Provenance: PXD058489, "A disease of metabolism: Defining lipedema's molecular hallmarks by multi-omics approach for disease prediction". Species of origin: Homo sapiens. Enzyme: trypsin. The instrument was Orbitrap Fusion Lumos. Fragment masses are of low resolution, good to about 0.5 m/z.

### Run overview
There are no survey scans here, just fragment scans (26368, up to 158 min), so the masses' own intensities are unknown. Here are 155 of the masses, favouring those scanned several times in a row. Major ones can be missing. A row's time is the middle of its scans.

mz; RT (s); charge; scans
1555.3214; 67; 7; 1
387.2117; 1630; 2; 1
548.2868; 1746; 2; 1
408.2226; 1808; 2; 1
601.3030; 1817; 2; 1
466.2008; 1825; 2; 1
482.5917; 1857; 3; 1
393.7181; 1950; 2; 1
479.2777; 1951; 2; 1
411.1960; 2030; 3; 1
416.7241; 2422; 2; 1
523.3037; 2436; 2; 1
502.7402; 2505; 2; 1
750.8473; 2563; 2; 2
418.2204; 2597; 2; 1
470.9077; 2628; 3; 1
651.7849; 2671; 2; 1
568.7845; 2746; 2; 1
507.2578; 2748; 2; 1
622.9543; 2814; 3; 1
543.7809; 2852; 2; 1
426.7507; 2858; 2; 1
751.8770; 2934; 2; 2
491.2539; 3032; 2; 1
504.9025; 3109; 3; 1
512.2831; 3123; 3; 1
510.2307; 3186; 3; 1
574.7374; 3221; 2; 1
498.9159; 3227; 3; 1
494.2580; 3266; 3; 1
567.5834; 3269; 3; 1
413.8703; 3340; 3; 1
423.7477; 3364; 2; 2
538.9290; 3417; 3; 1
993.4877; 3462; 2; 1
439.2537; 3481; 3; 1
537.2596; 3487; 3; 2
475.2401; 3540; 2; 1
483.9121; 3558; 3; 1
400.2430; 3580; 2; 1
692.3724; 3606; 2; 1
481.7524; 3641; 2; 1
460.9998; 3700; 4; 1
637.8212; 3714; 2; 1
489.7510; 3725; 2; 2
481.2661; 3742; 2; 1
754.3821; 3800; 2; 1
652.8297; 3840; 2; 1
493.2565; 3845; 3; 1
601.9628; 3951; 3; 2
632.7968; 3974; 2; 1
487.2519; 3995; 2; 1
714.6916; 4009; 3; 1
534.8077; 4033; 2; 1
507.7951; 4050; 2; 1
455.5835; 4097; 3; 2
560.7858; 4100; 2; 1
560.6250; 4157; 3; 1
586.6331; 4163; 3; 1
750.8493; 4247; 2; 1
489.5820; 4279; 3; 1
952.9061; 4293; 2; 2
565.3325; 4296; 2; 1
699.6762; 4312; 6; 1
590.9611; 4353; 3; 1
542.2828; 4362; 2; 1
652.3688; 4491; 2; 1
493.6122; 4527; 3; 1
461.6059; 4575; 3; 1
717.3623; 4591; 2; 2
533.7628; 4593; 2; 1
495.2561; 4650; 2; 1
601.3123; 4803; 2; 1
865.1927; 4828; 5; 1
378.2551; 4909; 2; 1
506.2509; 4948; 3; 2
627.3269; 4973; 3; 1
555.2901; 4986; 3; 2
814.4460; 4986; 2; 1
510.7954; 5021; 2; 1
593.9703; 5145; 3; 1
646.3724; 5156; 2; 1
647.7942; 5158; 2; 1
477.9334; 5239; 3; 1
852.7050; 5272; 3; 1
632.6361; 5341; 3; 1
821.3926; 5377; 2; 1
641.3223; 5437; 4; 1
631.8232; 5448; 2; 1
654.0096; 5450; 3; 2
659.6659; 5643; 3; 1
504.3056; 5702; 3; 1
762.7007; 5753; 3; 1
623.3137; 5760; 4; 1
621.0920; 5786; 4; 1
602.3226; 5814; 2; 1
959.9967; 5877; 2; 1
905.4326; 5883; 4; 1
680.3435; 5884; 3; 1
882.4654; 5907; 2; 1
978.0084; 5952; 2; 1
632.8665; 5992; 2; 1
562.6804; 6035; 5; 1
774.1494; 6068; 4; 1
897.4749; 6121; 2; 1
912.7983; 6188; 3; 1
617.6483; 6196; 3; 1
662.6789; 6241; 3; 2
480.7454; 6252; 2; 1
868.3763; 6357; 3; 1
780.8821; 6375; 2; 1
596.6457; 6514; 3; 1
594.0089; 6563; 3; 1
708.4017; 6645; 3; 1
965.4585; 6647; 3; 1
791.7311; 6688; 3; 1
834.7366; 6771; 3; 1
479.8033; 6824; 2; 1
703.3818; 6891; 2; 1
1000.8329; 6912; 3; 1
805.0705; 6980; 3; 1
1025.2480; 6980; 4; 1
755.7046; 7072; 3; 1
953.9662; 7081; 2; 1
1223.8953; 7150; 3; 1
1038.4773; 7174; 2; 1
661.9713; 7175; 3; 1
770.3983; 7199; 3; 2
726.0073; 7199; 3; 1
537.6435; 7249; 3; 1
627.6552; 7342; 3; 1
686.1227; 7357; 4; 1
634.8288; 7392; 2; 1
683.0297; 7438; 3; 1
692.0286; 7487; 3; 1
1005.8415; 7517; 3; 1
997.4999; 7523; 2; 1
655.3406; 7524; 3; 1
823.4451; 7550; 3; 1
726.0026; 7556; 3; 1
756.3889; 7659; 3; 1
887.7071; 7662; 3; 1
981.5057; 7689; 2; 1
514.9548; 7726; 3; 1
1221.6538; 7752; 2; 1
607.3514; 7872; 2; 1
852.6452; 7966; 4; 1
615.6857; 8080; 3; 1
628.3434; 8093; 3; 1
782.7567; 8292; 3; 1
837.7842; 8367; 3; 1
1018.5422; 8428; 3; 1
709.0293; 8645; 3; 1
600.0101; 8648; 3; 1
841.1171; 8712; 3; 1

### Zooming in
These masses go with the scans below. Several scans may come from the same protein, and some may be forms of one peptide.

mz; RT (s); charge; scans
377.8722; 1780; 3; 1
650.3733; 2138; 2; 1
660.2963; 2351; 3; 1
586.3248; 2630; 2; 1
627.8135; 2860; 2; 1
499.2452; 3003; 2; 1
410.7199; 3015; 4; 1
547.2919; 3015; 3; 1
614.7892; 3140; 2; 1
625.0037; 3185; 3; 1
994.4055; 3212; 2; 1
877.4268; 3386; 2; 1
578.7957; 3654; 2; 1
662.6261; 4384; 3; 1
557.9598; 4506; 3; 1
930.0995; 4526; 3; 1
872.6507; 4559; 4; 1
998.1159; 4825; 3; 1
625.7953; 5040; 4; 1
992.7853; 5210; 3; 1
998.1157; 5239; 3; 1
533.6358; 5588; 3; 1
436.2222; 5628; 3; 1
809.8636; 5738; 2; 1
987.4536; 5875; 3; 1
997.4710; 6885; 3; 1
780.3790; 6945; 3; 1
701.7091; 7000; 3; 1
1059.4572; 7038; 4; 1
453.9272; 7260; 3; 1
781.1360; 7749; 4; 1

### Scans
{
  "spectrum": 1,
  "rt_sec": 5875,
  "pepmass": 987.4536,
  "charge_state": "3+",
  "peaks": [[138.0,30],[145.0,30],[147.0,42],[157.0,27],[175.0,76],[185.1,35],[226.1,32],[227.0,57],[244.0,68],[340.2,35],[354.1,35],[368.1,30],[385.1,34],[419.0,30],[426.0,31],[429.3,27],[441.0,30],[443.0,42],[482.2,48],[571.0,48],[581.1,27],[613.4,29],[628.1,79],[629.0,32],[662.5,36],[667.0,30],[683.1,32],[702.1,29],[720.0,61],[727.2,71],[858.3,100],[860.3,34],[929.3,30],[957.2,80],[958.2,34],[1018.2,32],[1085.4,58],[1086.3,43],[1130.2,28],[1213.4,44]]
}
Proposed peptide: SGSSGPETFNVGSMPSPQQQVMVGQMHR (prob. 90%)
Ions assigned: y7 at 858.3, y8 at 957.2, y5 at 628.1, y1 at 175.0, y6 at 727.2, y9 at 1085.4, y4 at 571.0, y10 at 1213.4, y9+i at 1086.3, y3 at 443.0, y8+i at 958.2, y5+i at 629.0, b2 at 145.0, b19-18(2+) at 929.3, y1-18 at 157.0

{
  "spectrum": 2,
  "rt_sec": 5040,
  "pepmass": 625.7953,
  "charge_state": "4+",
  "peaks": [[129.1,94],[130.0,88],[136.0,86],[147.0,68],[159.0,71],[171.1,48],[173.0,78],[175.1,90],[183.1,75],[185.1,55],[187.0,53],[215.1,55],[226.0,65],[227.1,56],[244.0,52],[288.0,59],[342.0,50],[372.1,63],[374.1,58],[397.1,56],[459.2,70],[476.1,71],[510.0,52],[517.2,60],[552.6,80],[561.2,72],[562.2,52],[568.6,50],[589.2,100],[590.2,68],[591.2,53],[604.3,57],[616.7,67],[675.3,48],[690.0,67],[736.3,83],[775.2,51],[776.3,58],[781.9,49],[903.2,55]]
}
Proposed peptide: DRFGLEGDEESTM(ox)LEESVSPKK picked at isotope +1 (prob. 75%)
Ions assigned: b5 at 589.2, b4 at 476.1, y4 at 459.2, y1 at 147.0, y3 at 372.1, a2 at 244.0, b7 at 775.2

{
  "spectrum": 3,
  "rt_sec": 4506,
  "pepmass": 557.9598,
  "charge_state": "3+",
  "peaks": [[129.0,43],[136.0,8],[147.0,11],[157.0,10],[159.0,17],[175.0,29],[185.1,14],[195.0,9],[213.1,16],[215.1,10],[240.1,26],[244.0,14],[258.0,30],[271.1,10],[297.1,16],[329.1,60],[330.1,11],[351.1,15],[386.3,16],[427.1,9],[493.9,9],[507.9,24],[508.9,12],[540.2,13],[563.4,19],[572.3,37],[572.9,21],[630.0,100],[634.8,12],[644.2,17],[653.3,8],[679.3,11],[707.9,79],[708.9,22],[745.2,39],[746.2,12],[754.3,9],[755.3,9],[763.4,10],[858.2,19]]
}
Proposed peptide: EQGVDENETLLLRR (prob. 99%)
Ions assigned: y10(2+) at 630.0, y12(2+) at 707.9, y9(2+) at 572.3, b2 at 258.0, y1 at 175.0, b2-18 at 240.1, y8(2+) at 507.9, b3-18 at 297.1, y11(2+) at 679.3, b7-18 or y6-17 at 754.3

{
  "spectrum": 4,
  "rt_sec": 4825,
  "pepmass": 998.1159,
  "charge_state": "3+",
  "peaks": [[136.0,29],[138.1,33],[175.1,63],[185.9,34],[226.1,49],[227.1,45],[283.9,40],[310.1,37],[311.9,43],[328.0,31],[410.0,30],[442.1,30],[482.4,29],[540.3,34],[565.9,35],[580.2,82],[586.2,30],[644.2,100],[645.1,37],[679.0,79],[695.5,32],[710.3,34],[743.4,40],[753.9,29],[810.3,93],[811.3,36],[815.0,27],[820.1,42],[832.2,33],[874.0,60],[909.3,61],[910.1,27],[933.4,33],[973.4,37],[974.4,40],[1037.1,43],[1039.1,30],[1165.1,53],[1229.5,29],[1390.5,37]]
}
Proposed peptide: SGSSGPETFNVGSM(ox)PSPQQQVMVGQM(ox)HR (prob. 90%)
Ions assigned: y5 at 644.2, y1 at 175.1, y2 at 311.9, y14(2+) at 820.1, y6 at 743.4, y5+i at 645.1, y8 at 973.4, b9-18 at 832.2, y10 at 1229.5

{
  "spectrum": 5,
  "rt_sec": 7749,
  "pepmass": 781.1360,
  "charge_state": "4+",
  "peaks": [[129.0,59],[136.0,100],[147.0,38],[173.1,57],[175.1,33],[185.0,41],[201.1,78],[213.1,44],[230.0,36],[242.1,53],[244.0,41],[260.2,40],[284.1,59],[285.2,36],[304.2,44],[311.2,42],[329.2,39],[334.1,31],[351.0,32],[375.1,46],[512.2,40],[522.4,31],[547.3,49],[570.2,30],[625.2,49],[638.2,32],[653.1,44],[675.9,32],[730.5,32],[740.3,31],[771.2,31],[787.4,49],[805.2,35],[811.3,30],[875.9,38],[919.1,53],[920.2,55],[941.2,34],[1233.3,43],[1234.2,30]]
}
Proposed peptide: LSQLQTYM(ox)IQFDQYIKDSYDLHDLK (prob. 90%)
Ions assigned: immonium Y at 136.0, b2 at 201.1, y1-18 at 129.0, a2 at 173.1, y2-18 at 242.1, y5 at 625.2, y3 at 375.1, y10 at 1233.3, y4 at 512.2, y2 at 260.2, b3 at 329.2, y1 at 147.0, y6 at 740.3, b5 at 570.2, y10+i at 1234.2

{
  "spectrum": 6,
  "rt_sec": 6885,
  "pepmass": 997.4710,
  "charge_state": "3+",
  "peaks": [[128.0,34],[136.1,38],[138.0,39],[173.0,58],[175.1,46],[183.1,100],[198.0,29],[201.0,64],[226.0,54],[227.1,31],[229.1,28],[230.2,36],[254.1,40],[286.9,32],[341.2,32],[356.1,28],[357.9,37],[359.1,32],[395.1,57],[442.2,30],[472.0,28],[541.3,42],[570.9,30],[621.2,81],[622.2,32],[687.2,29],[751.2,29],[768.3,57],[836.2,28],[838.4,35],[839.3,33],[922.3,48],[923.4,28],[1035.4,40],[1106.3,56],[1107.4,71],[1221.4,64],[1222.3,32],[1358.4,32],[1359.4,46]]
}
Proposed peptide: VTAGNDEVEAAAQAAGIHDAIM(ox)AFPEGYR (prob. 90%)
Ions assigned: y5 at 621.2, b2 at 201.0, a2 at 173.0, y3 at 395.1, y6 at 768.3, y1 at 175.1, b3-18 at 254.1, immonium Y at 136.1, y5+i at 622.2, b7 at 687.2, y6-17 at 751.2, y3(2+) at 198.0

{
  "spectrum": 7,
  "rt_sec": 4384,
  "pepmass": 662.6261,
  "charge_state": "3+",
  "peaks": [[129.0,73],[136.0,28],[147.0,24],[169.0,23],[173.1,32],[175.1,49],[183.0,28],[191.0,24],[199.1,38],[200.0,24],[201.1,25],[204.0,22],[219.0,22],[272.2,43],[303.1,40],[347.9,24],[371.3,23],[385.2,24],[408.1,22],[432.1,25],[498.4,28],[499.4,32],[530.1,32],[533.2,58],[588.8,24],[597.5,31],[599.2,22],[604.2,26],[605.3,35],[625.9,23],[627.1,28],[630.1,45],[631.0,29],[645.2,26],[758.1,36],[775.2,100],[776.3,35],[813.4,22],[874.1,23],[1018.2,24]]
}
Proposed peptide: M(ox)AETVDTSEMVNGATEQR picked at isotope +1 (prob. 98%)
Ions assigned: y7 at 775.2, y4 at 533.2, y1 at 175.1, y2 at 303.1, y7+i at 776.3, b5-18 at 530.1, y5 at 604.2, b6-18 at 645.2, y3 at 432.1, b2-18 at 201.1, a2 at 191.0, b3 at 347.9, y8 at 874.1, b2 at 219.0

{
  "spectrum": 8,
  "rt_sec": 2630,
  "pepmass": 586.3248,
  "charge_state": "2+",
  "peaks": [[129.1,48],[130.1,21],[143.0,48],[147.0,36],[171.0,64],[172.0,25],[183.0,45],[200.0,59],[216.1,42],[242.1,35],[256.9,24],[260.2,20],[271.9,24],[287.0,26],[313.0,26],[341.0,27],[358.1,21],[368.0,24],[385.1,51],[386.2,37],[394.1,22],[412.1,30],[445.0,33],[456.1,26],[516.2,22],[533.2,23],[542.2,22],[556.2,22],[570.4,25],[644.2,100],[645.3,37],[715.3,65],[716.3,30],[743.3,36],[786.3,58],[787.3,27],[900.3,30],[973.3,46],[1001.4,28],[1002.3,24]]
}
Proposed peptide: VATNAAAQNAIK (prob. 99%)
Ions assigned: y6 at 644.2, y7 at 715.3, b2 at 171.0, y8 at 786.3, a2 at 143.0, y6+i at 645.3, y1 at 147.0, y2-18 at 242.1, y4 at 445.0, y7+i at 716.3, y9 at 900.3, y10 at 1001.4, y8+i at 787.3, y3-18 at 313.0, b4-18 at 368.0, b3 at 271.9, y8(2+) at 394.1, y5-17 at 556.2, a4 or y7(2+) at 358.1, y2 at 260.2

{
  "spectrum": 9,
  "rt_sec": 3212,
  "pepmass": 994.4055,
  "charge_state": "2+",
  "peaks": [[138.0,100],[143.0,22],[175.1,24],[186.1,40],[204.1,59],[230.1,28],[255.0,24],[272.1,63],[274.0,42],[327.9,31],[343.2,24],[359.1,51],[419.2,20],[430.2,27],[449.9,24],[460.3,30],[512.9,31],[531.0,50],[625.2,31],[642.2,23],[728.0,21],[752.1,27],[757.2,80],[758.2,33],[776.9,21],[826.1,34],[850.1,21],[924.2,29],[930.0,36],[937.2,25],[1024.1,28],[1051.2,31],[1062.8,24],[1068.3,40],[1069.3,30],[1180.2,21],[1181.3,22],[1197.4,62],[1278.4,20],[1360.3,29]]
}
Proposed peptide: (ac)-M(ox)M(ox)TDTQDGPSESSQIMR (prob. 85%)
Ions assigned: b9 at 1051.2, b8-17 or y8 at 937.2, y1 at 175.1, y7 at 850.1, y3 at 419.2

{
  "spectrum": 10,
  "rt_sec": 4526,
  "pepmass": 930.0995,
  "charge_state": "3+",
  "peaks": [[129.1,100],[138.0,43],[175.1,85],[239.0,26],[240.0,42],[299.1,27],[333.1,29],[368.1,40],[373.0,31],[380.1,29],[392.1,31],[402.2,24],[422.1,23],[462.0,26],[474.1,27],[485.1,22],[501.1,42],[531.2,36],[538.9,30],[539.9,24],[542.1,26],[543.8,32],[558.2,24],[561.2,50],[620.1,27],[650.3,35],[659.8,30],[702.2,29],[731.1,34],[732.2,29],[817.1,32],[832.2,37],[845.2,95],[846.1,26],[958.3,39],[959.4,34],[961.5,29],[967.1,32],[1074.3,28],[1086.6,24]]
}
Proposed peptide: KQEDFM(ox)TTM(ox)DANEEKINAVVETGR (prob. 90%)
Ions assigned: b2(2+) at 129.1, y8 at 845.2, y1 at 175.1, y5 at 561.2, b2-17 at 240.0, b4 at 501.1, b3-18 at 368.1, y9 at 958.3, y7 at 731.1, y10(2+) at 543.8, y3 at 333.1, a5 at 620.1, b2-18 at 239.0, y4 at 462.0, y8+i at 846.1, y10 at 1086.6

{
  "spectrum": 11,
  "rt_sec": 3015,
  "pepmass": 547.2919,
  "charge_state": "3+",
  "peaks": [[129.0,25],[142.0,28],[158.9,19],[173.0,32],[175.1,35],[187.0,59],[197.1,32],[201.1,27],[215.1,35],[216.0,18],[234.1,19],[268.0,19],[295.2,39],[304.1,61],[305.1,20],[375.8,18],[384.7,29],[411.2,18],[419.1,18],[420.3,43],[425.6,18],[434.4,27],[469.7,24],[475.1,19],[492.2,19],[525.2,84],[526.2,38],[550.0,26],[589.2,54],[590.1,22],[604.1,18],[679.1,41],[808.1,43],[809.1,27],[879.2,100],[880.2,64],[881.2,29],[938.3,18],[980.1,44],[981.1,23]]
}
Proposed peptide: TGKAEHGSVALPAVM(ox)R (prob. 90%)
Ions assigned: y2-18 at 304.1, y5 at 589.2, y5(2+) at 295.2, y1 at 175.1, b8(2+) at 384.7, b9(2+) at 434.4, b10(2+) at 469.7, y5+i at 590.1, b2 at 158.9, y4 at 492.2, b8-18(2+) at 375.8, b10 at 938.3

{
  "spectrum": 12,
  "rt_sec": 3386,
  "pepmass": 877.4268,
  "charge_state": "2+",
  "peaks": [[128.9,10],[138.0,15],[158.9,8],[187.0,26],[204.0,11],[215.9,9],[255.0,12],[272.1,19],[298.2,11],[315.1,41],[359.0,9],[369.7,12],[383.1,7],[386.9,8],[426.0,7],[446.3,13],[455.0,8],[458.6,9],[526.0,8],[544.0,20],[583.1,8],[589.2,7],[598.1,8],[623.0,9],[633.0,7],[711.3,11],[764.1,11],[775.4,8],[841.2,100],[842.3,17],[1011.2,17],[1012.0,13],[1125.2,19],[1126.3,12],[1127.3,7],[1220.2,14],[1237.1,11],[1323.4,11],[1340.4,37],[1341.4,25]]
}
Proposed peptide: GEQVSQNGLPAEQGSPR (prob. 99%)
Ions assigned: y8 at 841.2, b3 at 315.1, y13 at 1340.4, b2 at 187.0, y13+i at 1341.4, y5 at 544.0, y2 at 272.1, y11 at 1125.2, y8+i at 842.3, y10 at 1011.2, y2-17 at 255.0, y11+i at 1126.3, y14-18(2+) at 711.3, y13-17 at 1323.4, y3 at 359.0, y15-18(2+) at 775.4, a2 at 158.9, y5-18 at 526.0

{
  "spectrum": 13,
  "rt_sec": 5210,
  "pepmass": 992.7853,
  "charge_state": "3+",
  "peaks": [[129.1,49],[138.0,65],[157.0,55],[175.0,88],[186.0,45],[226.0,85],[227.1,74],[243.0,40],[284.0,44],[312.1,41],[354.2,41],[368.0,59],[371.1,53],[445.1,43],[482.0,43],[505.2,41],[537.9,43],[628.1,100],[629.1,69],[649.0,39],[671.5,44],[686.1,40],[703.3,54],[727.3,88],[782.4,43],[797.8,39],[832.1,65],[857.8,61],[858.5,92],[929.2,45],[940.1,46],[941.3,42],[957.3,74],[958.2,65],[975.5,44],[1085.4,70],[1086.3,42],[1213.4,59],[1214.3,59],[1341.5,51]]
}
Compared with scan 4, this peptide measures about 15.99 Da lighter. Recurring here: scan 4's y1 and y2. Shifted by that mass: scan 4's y5 to 628.1, y6 to 727.3, y10 to 1213.4.
Proposed peptide: SGSSGPETFNVGSM(ox)PSPQQQVMVGQMHR (prob. 85%)
Ions assigned: y5 at 628.1, y7 at 858.5, y1 at 175.0, y6 at 727.3, y8 or y17(2+) at 957.3, y9 at 1085.4, y10 at 1213.4, b8 at 703.3, y11 at 1341.5, y16(2+) at 929.2, y18(3+) or y11(2+) at 671.5, y9+i at 1086.3, y2 at 312.1

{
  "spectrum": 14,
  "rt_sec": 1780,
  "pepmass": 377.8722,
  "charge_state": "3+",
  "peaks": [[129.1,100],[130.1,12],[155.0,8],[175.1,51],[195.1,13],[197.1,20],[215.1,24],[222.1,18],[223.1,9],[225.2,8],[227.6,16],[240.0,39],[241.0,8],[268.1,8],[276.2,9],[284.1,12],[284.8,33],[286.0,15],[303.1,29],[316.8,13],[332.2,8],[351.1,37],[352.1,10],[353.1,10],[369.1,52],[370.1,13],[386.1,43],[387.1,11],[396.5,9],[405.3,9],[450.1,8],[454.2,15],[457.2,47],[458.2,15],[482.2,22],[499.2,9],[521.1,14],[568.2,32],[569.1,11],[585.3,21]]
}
Proposed peptide: KQLPTGDSSAK (prob. 95%)
Ions assigned: y1-18 or b2(2+) at 129.1, b5(2+) at 284.8, b5 at 568.2, b5+i at 569.1, b4-17 at 450.1

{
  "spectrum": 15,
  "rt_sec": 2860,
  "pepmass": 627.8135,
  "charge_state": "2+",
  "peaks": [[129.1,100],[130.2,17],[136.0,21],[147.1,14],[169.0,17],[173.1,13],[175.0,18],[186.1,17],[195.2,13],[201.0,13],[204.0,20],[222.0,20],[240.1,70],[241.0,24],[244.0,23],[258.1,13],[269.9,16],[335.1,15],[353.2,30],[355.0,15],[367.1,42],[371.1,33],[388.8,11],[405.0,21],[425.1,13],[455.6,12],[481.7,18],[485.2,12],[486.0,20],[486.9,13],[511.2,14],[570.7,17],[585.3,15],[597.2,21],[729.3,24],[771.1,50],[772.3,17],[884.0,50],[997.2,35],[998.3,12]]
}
Proposed peptide: EKILSSDDYGK (prob. 99%)
Ions assigned: y1-18 at 129.1, b2-18 at 240.1, y8 at 884.0, y7 at 771.1, y3 at 367.1, y9 at 997.2, b3 at 371.1, b3-18 at 353.2, immonium Y at 136.0, y5 at 597.2, y2 at 204.0, y7+i at 772.3, y1 at 147.1, b2 at 258.1, y9+i at 998.3

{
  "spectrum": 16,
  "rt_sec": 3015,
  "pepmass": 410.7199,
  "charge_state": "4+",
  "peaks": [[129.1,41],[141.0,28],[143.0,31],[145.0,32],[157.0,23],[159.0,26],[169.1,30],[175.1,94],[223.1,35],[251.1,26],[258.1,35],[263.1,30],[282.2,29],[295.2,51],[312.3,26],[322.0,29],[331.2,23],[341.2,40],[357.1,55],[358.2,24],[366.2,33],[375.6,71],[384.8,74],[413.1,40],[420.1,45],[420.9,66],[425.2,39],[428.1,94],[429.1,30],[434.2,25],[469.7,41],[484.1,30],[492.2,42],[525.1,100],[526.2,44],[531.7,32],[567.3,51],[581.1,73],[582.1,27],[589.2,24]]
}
Same neutral mass as scan 11, at another charge and at about the same time. The peaks in common include scan 11's b2, b8(2+), b9(2+), b10(2+), y1, y4 and y5.
Proposed peptide: TGKAEHGSVALPAVM(ox)R (prob. 99%)
Ions assigned: y1 at 175.1, b8(2+) at 384.8, y3 at 420.9, y4 at 492.2, b10(2+) at 469.7, y2 at 322.0, b2-18 at 141.0, b2 at 159.0, b9(2+) at 434.2, y5 at 589.2, y1-18 at 157.0

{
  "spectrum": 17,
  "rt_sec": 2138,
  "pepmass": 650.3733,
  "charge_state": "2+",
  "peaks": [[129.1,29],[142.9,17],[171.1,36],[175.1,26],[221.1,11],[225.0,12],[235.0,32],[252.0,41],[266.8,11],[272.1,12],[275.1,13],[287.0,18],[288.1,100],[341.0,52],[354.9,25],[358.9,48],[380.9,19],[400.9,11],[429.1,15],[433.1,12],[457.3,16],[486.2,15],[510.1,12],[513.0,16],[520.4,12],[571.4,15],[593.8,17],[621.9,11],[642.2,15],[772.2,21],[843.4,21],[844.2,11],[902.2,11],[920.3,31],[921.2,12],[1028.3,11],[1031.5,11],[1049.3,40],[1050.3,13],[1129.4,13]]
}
Against scan 8, the neutral mass is about 128.10 Da heavier. Shared peaks include that scan's b2 and b3. Shifted by that mass: that scan's y1 to 275.1 (y2 here), y6 to 772.2 (y7 here), y7 to 843.4 (y8 here), y9 to 1028.3 (y10 here), y10 to 1129.4 (y11 here).
Proposed peptide: VATNAAAQNAIKK (prob. 90%)
Ions assigned: b2 at 171.1, y1-18 at 129.1, y7 at 772.2, y8 at 843.4, a2 at 142.9, b5 at 457.3, a5 at 429.1, y11 at 1129.4, y2 at 275.1, b6-18 at 510.1, b3 at 272.1, y8+i at 844.2, y10 at 1028.3

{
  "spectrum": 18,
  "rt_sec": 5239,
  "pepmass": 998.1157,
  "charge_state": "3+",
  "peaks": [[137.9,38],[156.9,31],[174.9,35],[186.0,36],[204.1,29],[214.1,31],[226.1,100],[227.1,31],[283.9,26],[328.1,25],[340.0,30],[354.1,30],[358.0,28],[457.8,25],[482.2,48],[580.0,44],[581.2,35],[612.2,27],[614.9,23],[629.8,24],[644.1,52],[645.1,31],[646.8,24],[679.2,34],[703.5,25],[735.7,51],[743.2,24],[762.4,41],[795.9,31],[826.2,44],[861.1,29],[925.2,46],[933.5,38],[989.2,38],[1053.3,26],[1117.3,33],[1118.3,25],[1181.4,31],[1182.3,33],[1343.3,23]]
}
The same precursor as scan 4, but 7 min later. A modification may sit on another residue here, which would move the fragments between the two sites. Recurring here: scan 4's y1, y5 and y6.
Proposed peptide: SGSSGPETFNVGSMPSPQQQVM(ox)VGQM(ox)HR (prob. 90%)
Ions assigned: y5 at 644.1, y12(2+) at 735.7, y8 at 989.2, y1 at 174.9, y9 at 1117.3, a3 at 204.1, b5-18 at 358.0, y9+i at 1118.3, y6 at 743.2

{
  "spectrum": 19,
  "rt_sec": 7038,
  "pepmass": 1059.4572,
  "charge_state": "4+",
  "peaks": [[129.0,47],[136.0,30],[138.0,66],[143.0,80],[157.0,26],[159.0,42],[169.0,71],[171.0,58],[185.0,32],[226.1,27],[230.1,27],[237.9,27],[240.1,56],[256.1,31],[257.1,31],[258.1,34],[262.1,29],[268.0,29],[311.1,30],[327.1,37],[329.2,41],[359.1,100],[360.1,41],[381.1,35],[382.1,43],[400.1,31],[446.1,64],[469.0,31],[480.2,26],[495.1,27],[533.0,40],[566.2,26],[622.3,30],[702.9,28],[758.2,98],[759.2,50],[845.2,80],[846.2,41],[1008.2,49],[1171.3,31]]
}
Proposed peptide: GISTSAASPAVGTVGM(ox)DM(ox)DEDDDFSKWNFYYSPQSSPDK (prob. 90%)
Ions assigned: y3 or b4 at 359.1, y7 at 758.2, y8 at 845.2, a2 at 143.0, y4 or b5 at 446.1, b2 at 171.0, b3-18 at 240.1, y7+i at 759.2, y1-18 at 129.0, immonium W at 159.0, y8+i at 846.2, y5 at 533.0, b3 at 258.1, immonium Y at 136.0, y2 at 262.1, a3 at 230.1

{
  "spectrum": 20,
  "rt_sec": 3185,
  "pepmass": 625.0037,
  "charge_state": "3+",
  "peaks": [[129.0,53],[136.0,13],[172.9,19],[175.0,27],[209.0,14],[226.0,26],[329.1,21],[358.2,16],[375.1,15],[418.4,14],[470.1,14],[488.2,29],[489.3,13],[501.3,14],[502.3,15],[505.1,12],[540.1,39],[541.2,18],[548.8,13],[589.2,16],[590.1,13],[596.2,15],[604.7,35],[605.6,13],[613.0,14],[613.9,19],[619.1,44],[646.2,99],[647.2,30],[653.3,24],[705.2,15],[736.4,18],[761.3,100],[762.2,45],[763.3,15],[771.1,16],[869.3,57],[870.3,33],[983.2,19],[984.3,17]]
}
Proposed peptide: TARPNITDNKDGTITVR picked at isotope +1 (prob. 90%)
Ions assigned: y7 at 761.3, y6 at 646.2, b8 at 869.3, y7+i at 762.2, b5 at 540.1, b11-18(2+) at 604.7, b8+i at 870.3, y6+i at 647.2, y4 at 488.2, y1 at 175.0, b6 at 653.3, b3 at 329.1, b2 at 172.9, b11(2+) at 613.9, b5+i at 541.2, y5 at 589.2, y3 at 375.1, y9(2+) at 502.3, y4+i at 489.3

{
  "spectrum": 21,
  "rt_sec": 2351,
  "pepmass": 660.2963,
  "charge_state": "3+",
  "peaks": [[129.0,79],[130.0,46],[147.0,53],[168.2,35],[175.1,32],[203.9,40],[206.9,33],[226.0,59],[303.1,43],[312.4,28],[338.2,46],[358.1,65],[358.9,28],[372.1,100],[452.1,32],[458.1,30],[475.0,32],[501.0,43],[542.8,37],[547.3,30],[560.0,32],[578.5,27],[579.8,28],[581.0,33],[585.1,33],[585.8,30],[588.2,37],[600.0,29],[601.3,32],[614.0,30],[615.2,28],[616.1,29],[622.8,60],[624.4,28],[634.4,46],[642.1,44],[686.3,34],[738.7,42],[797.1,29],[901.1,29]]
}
Proposed peptide: LPQM(ox)ETEGM(ox)DEGKEPQK (prob. 90%)
Ions assigned: y3 at 372.1, y1-18 at 129.0, y16(3+) at 622.8, y1 at 147.0, y4 at 501.0, y6 at 686.3, b8(2+) at 452.1, a4 at 458.1

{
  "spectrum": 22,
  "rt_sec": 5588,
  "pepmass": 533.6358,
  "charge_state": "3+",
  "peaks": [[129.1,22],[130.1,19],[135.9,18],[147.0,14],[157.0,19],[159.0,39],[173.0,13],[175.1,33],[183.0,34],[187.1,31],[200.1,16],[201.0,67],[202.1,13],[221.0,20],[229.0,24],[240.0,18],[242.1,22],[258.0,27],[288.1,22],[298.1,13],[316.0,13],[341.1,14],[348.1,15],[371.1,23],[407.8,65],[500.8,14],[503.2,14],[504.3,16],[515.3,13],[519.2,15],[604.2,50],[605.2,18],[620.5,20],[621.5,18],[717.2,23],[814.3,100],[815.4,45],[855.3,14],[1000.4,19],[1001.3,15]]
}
Proposed peptide: EVLQEWPLTTVKR (prob. 99%)
Ions assigned: y7 at 814.3, a2 at 201.0, y7(2+) at 407.8, y5 at 604.2, y7+i at 815.4, immonium W at 159.0, y1 at 175.1, b2 at 229.0, y6 at 717.2, y8 at 1000.4, y1-18 at 157.0, y6(3+) at 240.0, y5+i at 605.2, y8+i at 1001.3, y8(2+) at 500.8, y4 at 503.2

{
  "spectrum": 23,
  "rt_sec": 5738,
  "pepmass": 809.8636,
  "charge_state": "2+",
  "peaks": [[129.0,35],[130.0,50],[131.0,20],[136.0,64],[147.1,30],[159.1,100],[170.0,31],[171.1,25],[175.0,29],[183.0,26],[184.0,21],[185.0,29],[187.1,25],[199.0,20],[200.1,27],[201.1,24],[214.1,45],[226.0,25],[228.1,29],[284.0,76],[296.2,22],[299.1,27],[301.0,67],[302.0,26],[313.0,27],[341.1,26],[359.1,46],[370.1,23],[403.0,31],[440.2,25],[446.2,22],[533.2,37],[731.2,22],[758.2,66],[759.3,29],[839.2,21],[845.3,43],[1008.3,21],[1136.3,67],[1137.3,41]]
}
Compared with scan 19, the neutral mass is about 2616.09 Da lighter. The peaks in common include that scan's y5, y7 and y8.
Proposed peptide: WNFYYSPQSSPDK (prob. 99%)
Ions assigned: b2-17 at 284.0, b2 at 301.0, y7 at 758.2, immonium Y at 136.0, y1-17 at 130.0, y3 at 359.1, y8 at 845.3, y5 at 533.2, y1-18 at 129.0, y1 at 147.1, y7+i at 759.3, y3-18 at 341.1, y4 at 446.2, y9 at 1008.3

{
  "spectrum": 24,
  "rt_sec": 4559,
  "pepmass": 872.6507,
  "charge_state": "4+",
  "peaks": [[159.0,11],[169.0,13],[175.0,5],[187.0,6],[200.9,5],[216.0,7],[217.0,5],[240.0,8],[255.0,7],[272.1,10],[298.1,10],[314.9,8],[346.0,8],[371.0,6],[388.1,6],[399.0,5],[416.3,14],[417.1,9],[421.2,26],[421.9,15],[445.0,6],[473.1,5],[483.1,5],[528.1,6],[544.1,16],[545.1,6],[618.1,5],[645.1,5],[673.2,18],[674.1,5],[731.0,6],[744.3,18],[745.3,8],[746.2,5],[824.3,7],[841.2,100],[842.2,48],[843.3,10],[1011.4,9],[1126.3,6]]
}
Relative to scan 12, this peptide measures about 1733.73 Da heavier. Recurring here: that scan's y2, y5, y8 and y10.
Proposed peptide: VSEEAESQQQWDTSKGEQVSQN(deam)GLPAEQGSPR (prob. 80%)
Ions assigned: y8 at 841.2, y8+i at 842.2, y8(2+) at 421.2, y7 at 744.3, y6 at 673.2, y5 at 544.1, y4 at 416.3, b2-18 at 169.0, immonium W at 159.0, y2 at 272.1, b3-18 at 298.1, y10 at 1011.4, y7+i at 745.3, y2-17 at 255.0, y8-17 at 824.3, y5+i at 545.1, b2 at 187.0, b4 at 445.0, b6 at 645.1, y4-17 at 399.0, y6+i at 674.1, y1 at 175.0

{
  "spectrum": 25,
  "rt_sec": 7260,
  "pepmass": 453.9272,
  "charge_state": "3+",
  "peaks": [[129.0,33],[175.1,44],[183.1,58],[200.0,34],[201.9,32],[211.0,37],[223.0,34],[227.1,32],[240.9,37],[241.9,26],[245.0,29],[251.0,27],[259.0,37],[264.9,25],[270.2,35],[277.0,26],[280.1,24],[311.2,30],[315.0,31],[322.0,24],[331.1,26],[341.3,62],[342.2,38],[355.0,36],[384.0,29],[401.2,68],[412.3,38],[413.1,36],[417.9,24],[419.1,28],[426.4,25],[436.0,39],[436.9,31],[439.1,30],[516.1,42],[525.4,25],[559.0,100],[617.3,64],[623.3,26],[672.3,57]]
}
Proposed peptide: SGGLPLVLSM(ox)LTR (prob. 90%)
Ions assigned: y1 at 175.1, b5 at 412.3, b3 at 201.9, b4 at 315.0, y5 at 623.3, b6 at 525.4

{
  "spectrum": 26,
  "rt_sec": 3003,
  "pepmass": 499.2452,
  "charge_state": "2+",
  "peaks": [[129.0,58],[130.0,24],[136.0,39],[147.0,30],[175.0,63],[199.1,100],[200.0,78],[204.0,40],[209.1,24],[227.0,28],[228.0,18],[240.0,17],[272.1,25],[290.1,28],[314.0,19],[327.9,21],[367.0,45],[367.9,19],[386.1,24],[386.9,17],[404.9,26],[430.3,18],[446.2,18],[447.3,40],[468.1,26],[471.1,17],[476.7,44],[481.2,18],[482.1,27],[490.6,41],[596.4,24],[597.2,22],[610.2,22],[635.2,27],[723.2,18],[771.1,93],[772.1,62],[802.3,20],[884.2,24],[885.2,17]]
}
Against scan 15, this peptide measures about 257.14 Da lighter. The peaks in common include scan 15's y1, y2, y3, y7 and y8.
Proposed peptide: ILSSDDYGK (prob. 99%)
Ions assigned: a2 at 199.1, y7 at 771.1, y1-18 at 129.0, y3 at 367.0, parent-18(2+) at 490.6, y2 at 204.0, immonium Y at 136.0, y1 at 147.0, b2 at 227.0, y4 at 482.1, y8 at 884.2, b2-18 at 209.1, y7(2+) at 386.1, b3 at 314.0, y8+i at 885.2

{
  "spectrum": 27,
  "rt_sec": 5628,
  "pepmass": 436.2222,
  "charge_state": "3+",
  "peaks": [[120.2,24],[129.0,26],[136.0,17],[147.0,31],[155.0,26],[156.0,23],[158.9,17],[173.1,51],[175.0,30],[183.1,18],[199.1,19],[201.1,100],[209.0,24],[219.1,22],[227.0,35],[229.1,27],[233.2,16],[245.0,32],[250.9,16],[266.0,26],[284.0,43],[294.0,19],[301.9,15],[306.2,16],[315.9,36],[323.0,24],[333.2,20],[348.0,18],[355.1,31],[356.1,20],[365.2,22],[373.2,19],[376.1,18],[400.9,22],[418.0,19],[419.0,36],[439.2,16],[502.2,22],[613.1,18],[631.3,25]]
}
Proposed peptide: SLDTITLSGDER (prob. 40%)
Ions assigned: b2 at 201.1, a2 at 173.1, y3 at 419.0, b6(2+) or b3 at 315.9, y1 at 175.0, b6 at 631.3, b10(2+) or a5 at 502.2, b7(2+) at 373.2

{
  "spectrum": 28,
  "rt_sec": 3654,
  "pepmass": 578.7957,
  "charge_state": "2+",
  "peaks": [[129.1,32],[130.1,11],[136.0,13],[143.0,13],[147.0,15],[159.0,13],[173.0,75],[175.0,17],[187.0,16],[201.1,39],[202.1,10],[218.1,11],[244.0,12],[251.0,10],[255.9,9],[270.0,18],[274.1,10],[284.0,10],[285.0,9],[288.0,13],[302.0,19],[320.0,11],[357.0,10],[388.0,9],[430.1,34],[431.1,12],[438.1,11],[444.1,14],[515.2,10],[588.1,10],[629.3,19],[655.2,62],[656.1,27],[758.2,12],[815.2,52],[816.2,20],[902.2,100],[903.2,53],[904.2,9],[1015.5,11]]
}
Proposed peptide: SLSVDPGAPN(deam)AK (prob. 95%)
Ions assigned: a2 at 173.0, y7 at 655.2, b2 at 201.1, y4 at 430.1, y1-18 at 129.1, y7+i at 656.1, b3-18 at 270.0, y1 at 147.0, b3 at 288.0, y4+i at 431.1, y2 at 218.1

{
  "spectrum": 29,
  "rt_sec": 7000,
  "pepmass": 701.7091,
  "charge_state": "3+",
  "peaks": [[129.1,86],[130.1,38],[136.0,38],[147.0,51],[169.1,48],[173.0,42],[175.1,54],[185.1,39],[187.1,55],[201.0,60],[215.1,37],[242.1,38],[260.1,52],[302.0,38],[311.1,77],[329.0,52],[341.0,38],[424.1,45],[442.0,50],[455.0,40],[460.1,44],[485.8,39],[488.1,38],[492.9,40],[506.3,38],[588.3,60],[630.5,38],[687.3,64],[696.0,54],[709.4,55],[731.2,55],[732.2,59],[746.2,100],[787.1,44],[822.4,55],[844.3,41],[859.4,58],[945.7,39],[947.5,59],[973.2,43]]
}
Proposed peptide: M(ox)RLEGQLEALSLEASQALK (prob. 99%)
Ions assigned: y7 at 746.2, y13(2+) at 687.3, y8 at 859.4, b6 at 731.2, y2 at 260.1, y1 at 147.0, b7 at 844.3, y2-18 at 242.1, y12(2+) at 630.5, b5(2+) at 302.0

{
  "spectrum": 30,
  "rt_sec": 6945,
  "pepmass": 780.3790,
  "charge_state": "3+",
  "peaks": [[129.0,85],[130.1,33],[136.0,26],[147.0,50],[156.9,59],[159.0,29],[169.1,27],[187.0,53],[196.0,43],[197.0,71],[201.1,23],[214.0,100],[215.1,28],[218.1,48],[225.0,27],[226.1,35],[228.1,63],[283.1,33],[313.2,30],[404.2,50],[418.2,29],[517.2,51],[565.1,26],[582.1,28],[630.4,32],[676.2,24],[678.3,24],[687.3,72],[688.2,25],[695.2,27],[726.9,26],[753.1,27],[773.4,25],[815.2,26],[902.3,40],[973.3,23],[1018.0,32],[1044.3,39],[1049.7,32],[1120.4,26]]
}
Proposed peptide: QIGENETDERFQDVLM(ox)SLAK (prob. 90%)
Ions assigned: a2 at 214.0, y1-18 at 129.0, y1 at 147.0, y2 at 218.1, y5(2+) at 283.1, y18(2+) at 1049.7, y3-18 at 313.2, y4 at 418.2, b2-17 at 225.0, y12(2+) at 726.9, y5 at 565.1, y6 at 678.3, y2-17 at 201.1

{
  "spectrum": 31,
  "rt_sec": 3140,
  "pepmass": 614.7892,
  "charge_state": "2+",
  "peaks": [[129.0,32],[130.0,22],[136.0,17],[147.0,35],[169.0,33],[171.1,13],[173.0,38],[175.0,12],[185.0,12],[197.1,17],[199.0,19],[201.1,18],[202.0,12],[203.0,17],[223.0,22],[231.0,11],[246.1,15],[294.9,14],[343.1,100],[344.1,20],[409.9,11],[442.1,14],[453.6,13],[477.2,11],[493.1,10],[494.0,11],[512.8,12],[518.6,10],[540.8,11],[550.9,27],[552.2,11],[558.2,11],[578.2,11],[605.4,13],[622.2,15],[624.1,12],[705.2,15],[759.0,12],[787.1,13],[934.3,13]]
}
Proposed peptide: M(ox)M(ox)SNQYVPVK (prob. 99%)
Ions assigned: y3 at 343.1, y1 at 147.0, y1-18 at 129.0, immonium Y at 136.0, y2 at 246.1, b2 at 294.9, y4 at 442.1, y8 at 934.3, b6 at 787.1, b5 at 624.1

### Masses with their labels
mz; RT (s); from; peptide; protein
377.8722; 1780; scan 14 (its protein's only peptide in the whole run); KQLPTGDSSAK; DNAH7 (rests on one peptide)
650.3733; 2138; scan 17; VATNAAAQNAIKK; TLN2
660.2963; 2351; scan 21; LPQM(ox)ETEGM(ox)DEGKEPQK; UBR4
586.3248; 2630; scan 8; VATNAAAQNAIK; TLN2
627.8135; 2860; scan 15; EKILSSDDYGK; SPTBN1
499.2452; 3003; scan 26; ILSSDDYGK; SPTBN1
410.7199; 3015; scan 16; TGKAEHGSVALPAVM(ox)R; TLN2
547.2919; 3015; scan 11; TGKAEHGSVALPAVM(ox)R; TLN2
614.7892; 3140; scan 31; M(ox)M(ox)SNQYVPVK; UACA
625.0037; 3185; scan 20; TARPNITDNKDGTITVR picked at isotope +1; FLNC
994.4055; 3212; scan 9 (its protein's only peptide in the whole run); (ac)-M(ox)M(ox)TDTQDGPSESSQIMR; OTOF (rests on one peptide)
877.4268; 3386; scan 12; GEQVSQNGLPAEQGSPR; SPTBN1
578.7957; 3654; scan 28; SLSVDPGAPN(deam)AK; TLN2
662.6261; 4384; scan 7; M(ox)AETVDTSEMVNGATEQR picked at isotope +1; SPTBN1
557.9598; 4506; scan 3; EQGVDENETLLLRR; TLN2
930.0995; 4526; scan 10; KQEDFM(ox)TTM(ox)DANEEKINAVVETGR; SPTBN1
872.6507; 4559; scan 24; VSEEAESQQQWDTSKGEQVSQN(deam)GLPAEQGSPR (uncertain); SPTBN1, if the peptide is right
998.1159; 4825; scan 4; SGSSGPETFNVGSM(ox)PSPQQQVMVGQM(ox)HR; TLN2
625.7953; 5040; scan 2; DRFGLEGDEESTM(ox)LEESVSPKK picked at isotope +1 (uncertain); TLN2, if the peptide is right
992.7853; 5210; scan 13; SGSSGPETFNVGSM(ox)PSPQQQVMVGQMHR; TLN2
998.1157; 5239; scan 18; SGSSGPETFNVGSMPSPQQQVM(ox)VGQM(ox)HR; TLN2
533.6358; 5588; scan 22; EVLQEWPLTTVKR; TLN2
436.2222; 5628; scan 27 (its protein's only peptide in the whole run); SLDTITLSGDER (only a guess); TC2N, if the peptide is right (rests on one peptide)
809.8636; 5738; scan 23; WNFYYSPQSSPDK; APOB
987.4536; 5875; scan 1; SGSSGPETFNVGSMPSPQQQVMVGQMHR; TLN2
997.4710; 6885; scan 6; VTAGNDEVEAAAQAAGIHDAIM(ox)AFPEGYR; ABCB6
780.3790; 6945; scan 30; QIGENETDERFQDVLM(ox)SLAK; TLN2
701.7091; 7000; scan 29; M(ox)RLEGQLEALSLEASQALK; GOLGA3
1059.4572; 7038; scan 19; GISTSAASPAVGTVGM(ox)DM(ox)DEDDDFSKWNFYYSPQSSPDK; APOB
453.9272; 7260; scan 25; SGGLPLVLSM(ox)LTR; USP9X
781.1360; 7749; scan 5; LSQLQTYM(ox)IQFDQYIKDSYDLHDLK; APOB

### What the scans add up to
- Scans 1, 3, 4, 8, 11, 13, 16, 17, 18, 22, 28 and 30: 8 peptides of Talin-2 (TLN2, Q9Y4G6). These scans cover residues 184-197, 349-361, 442-485, 657-676, 902-914 and 1323-1334 of its 2542 residues. Scan 2 may belong here too.
- Scans 5, 19 and 23: 3 peptides of Apolipoprotein B-100 (APOB, P04114). These scans cover residues 2171-2195 and 3996-4034 of its 4563 residues.
- Scans 7, 10, 12, 15 and 26: 5 peptides of Spectrin beta chain, non-erythrocytic 1 (SPTBN1, Q01082). These scans cover residues 658-668, 1210-1233 and 2124-2158 of its 2364 residues. Scan 24 may belong here too.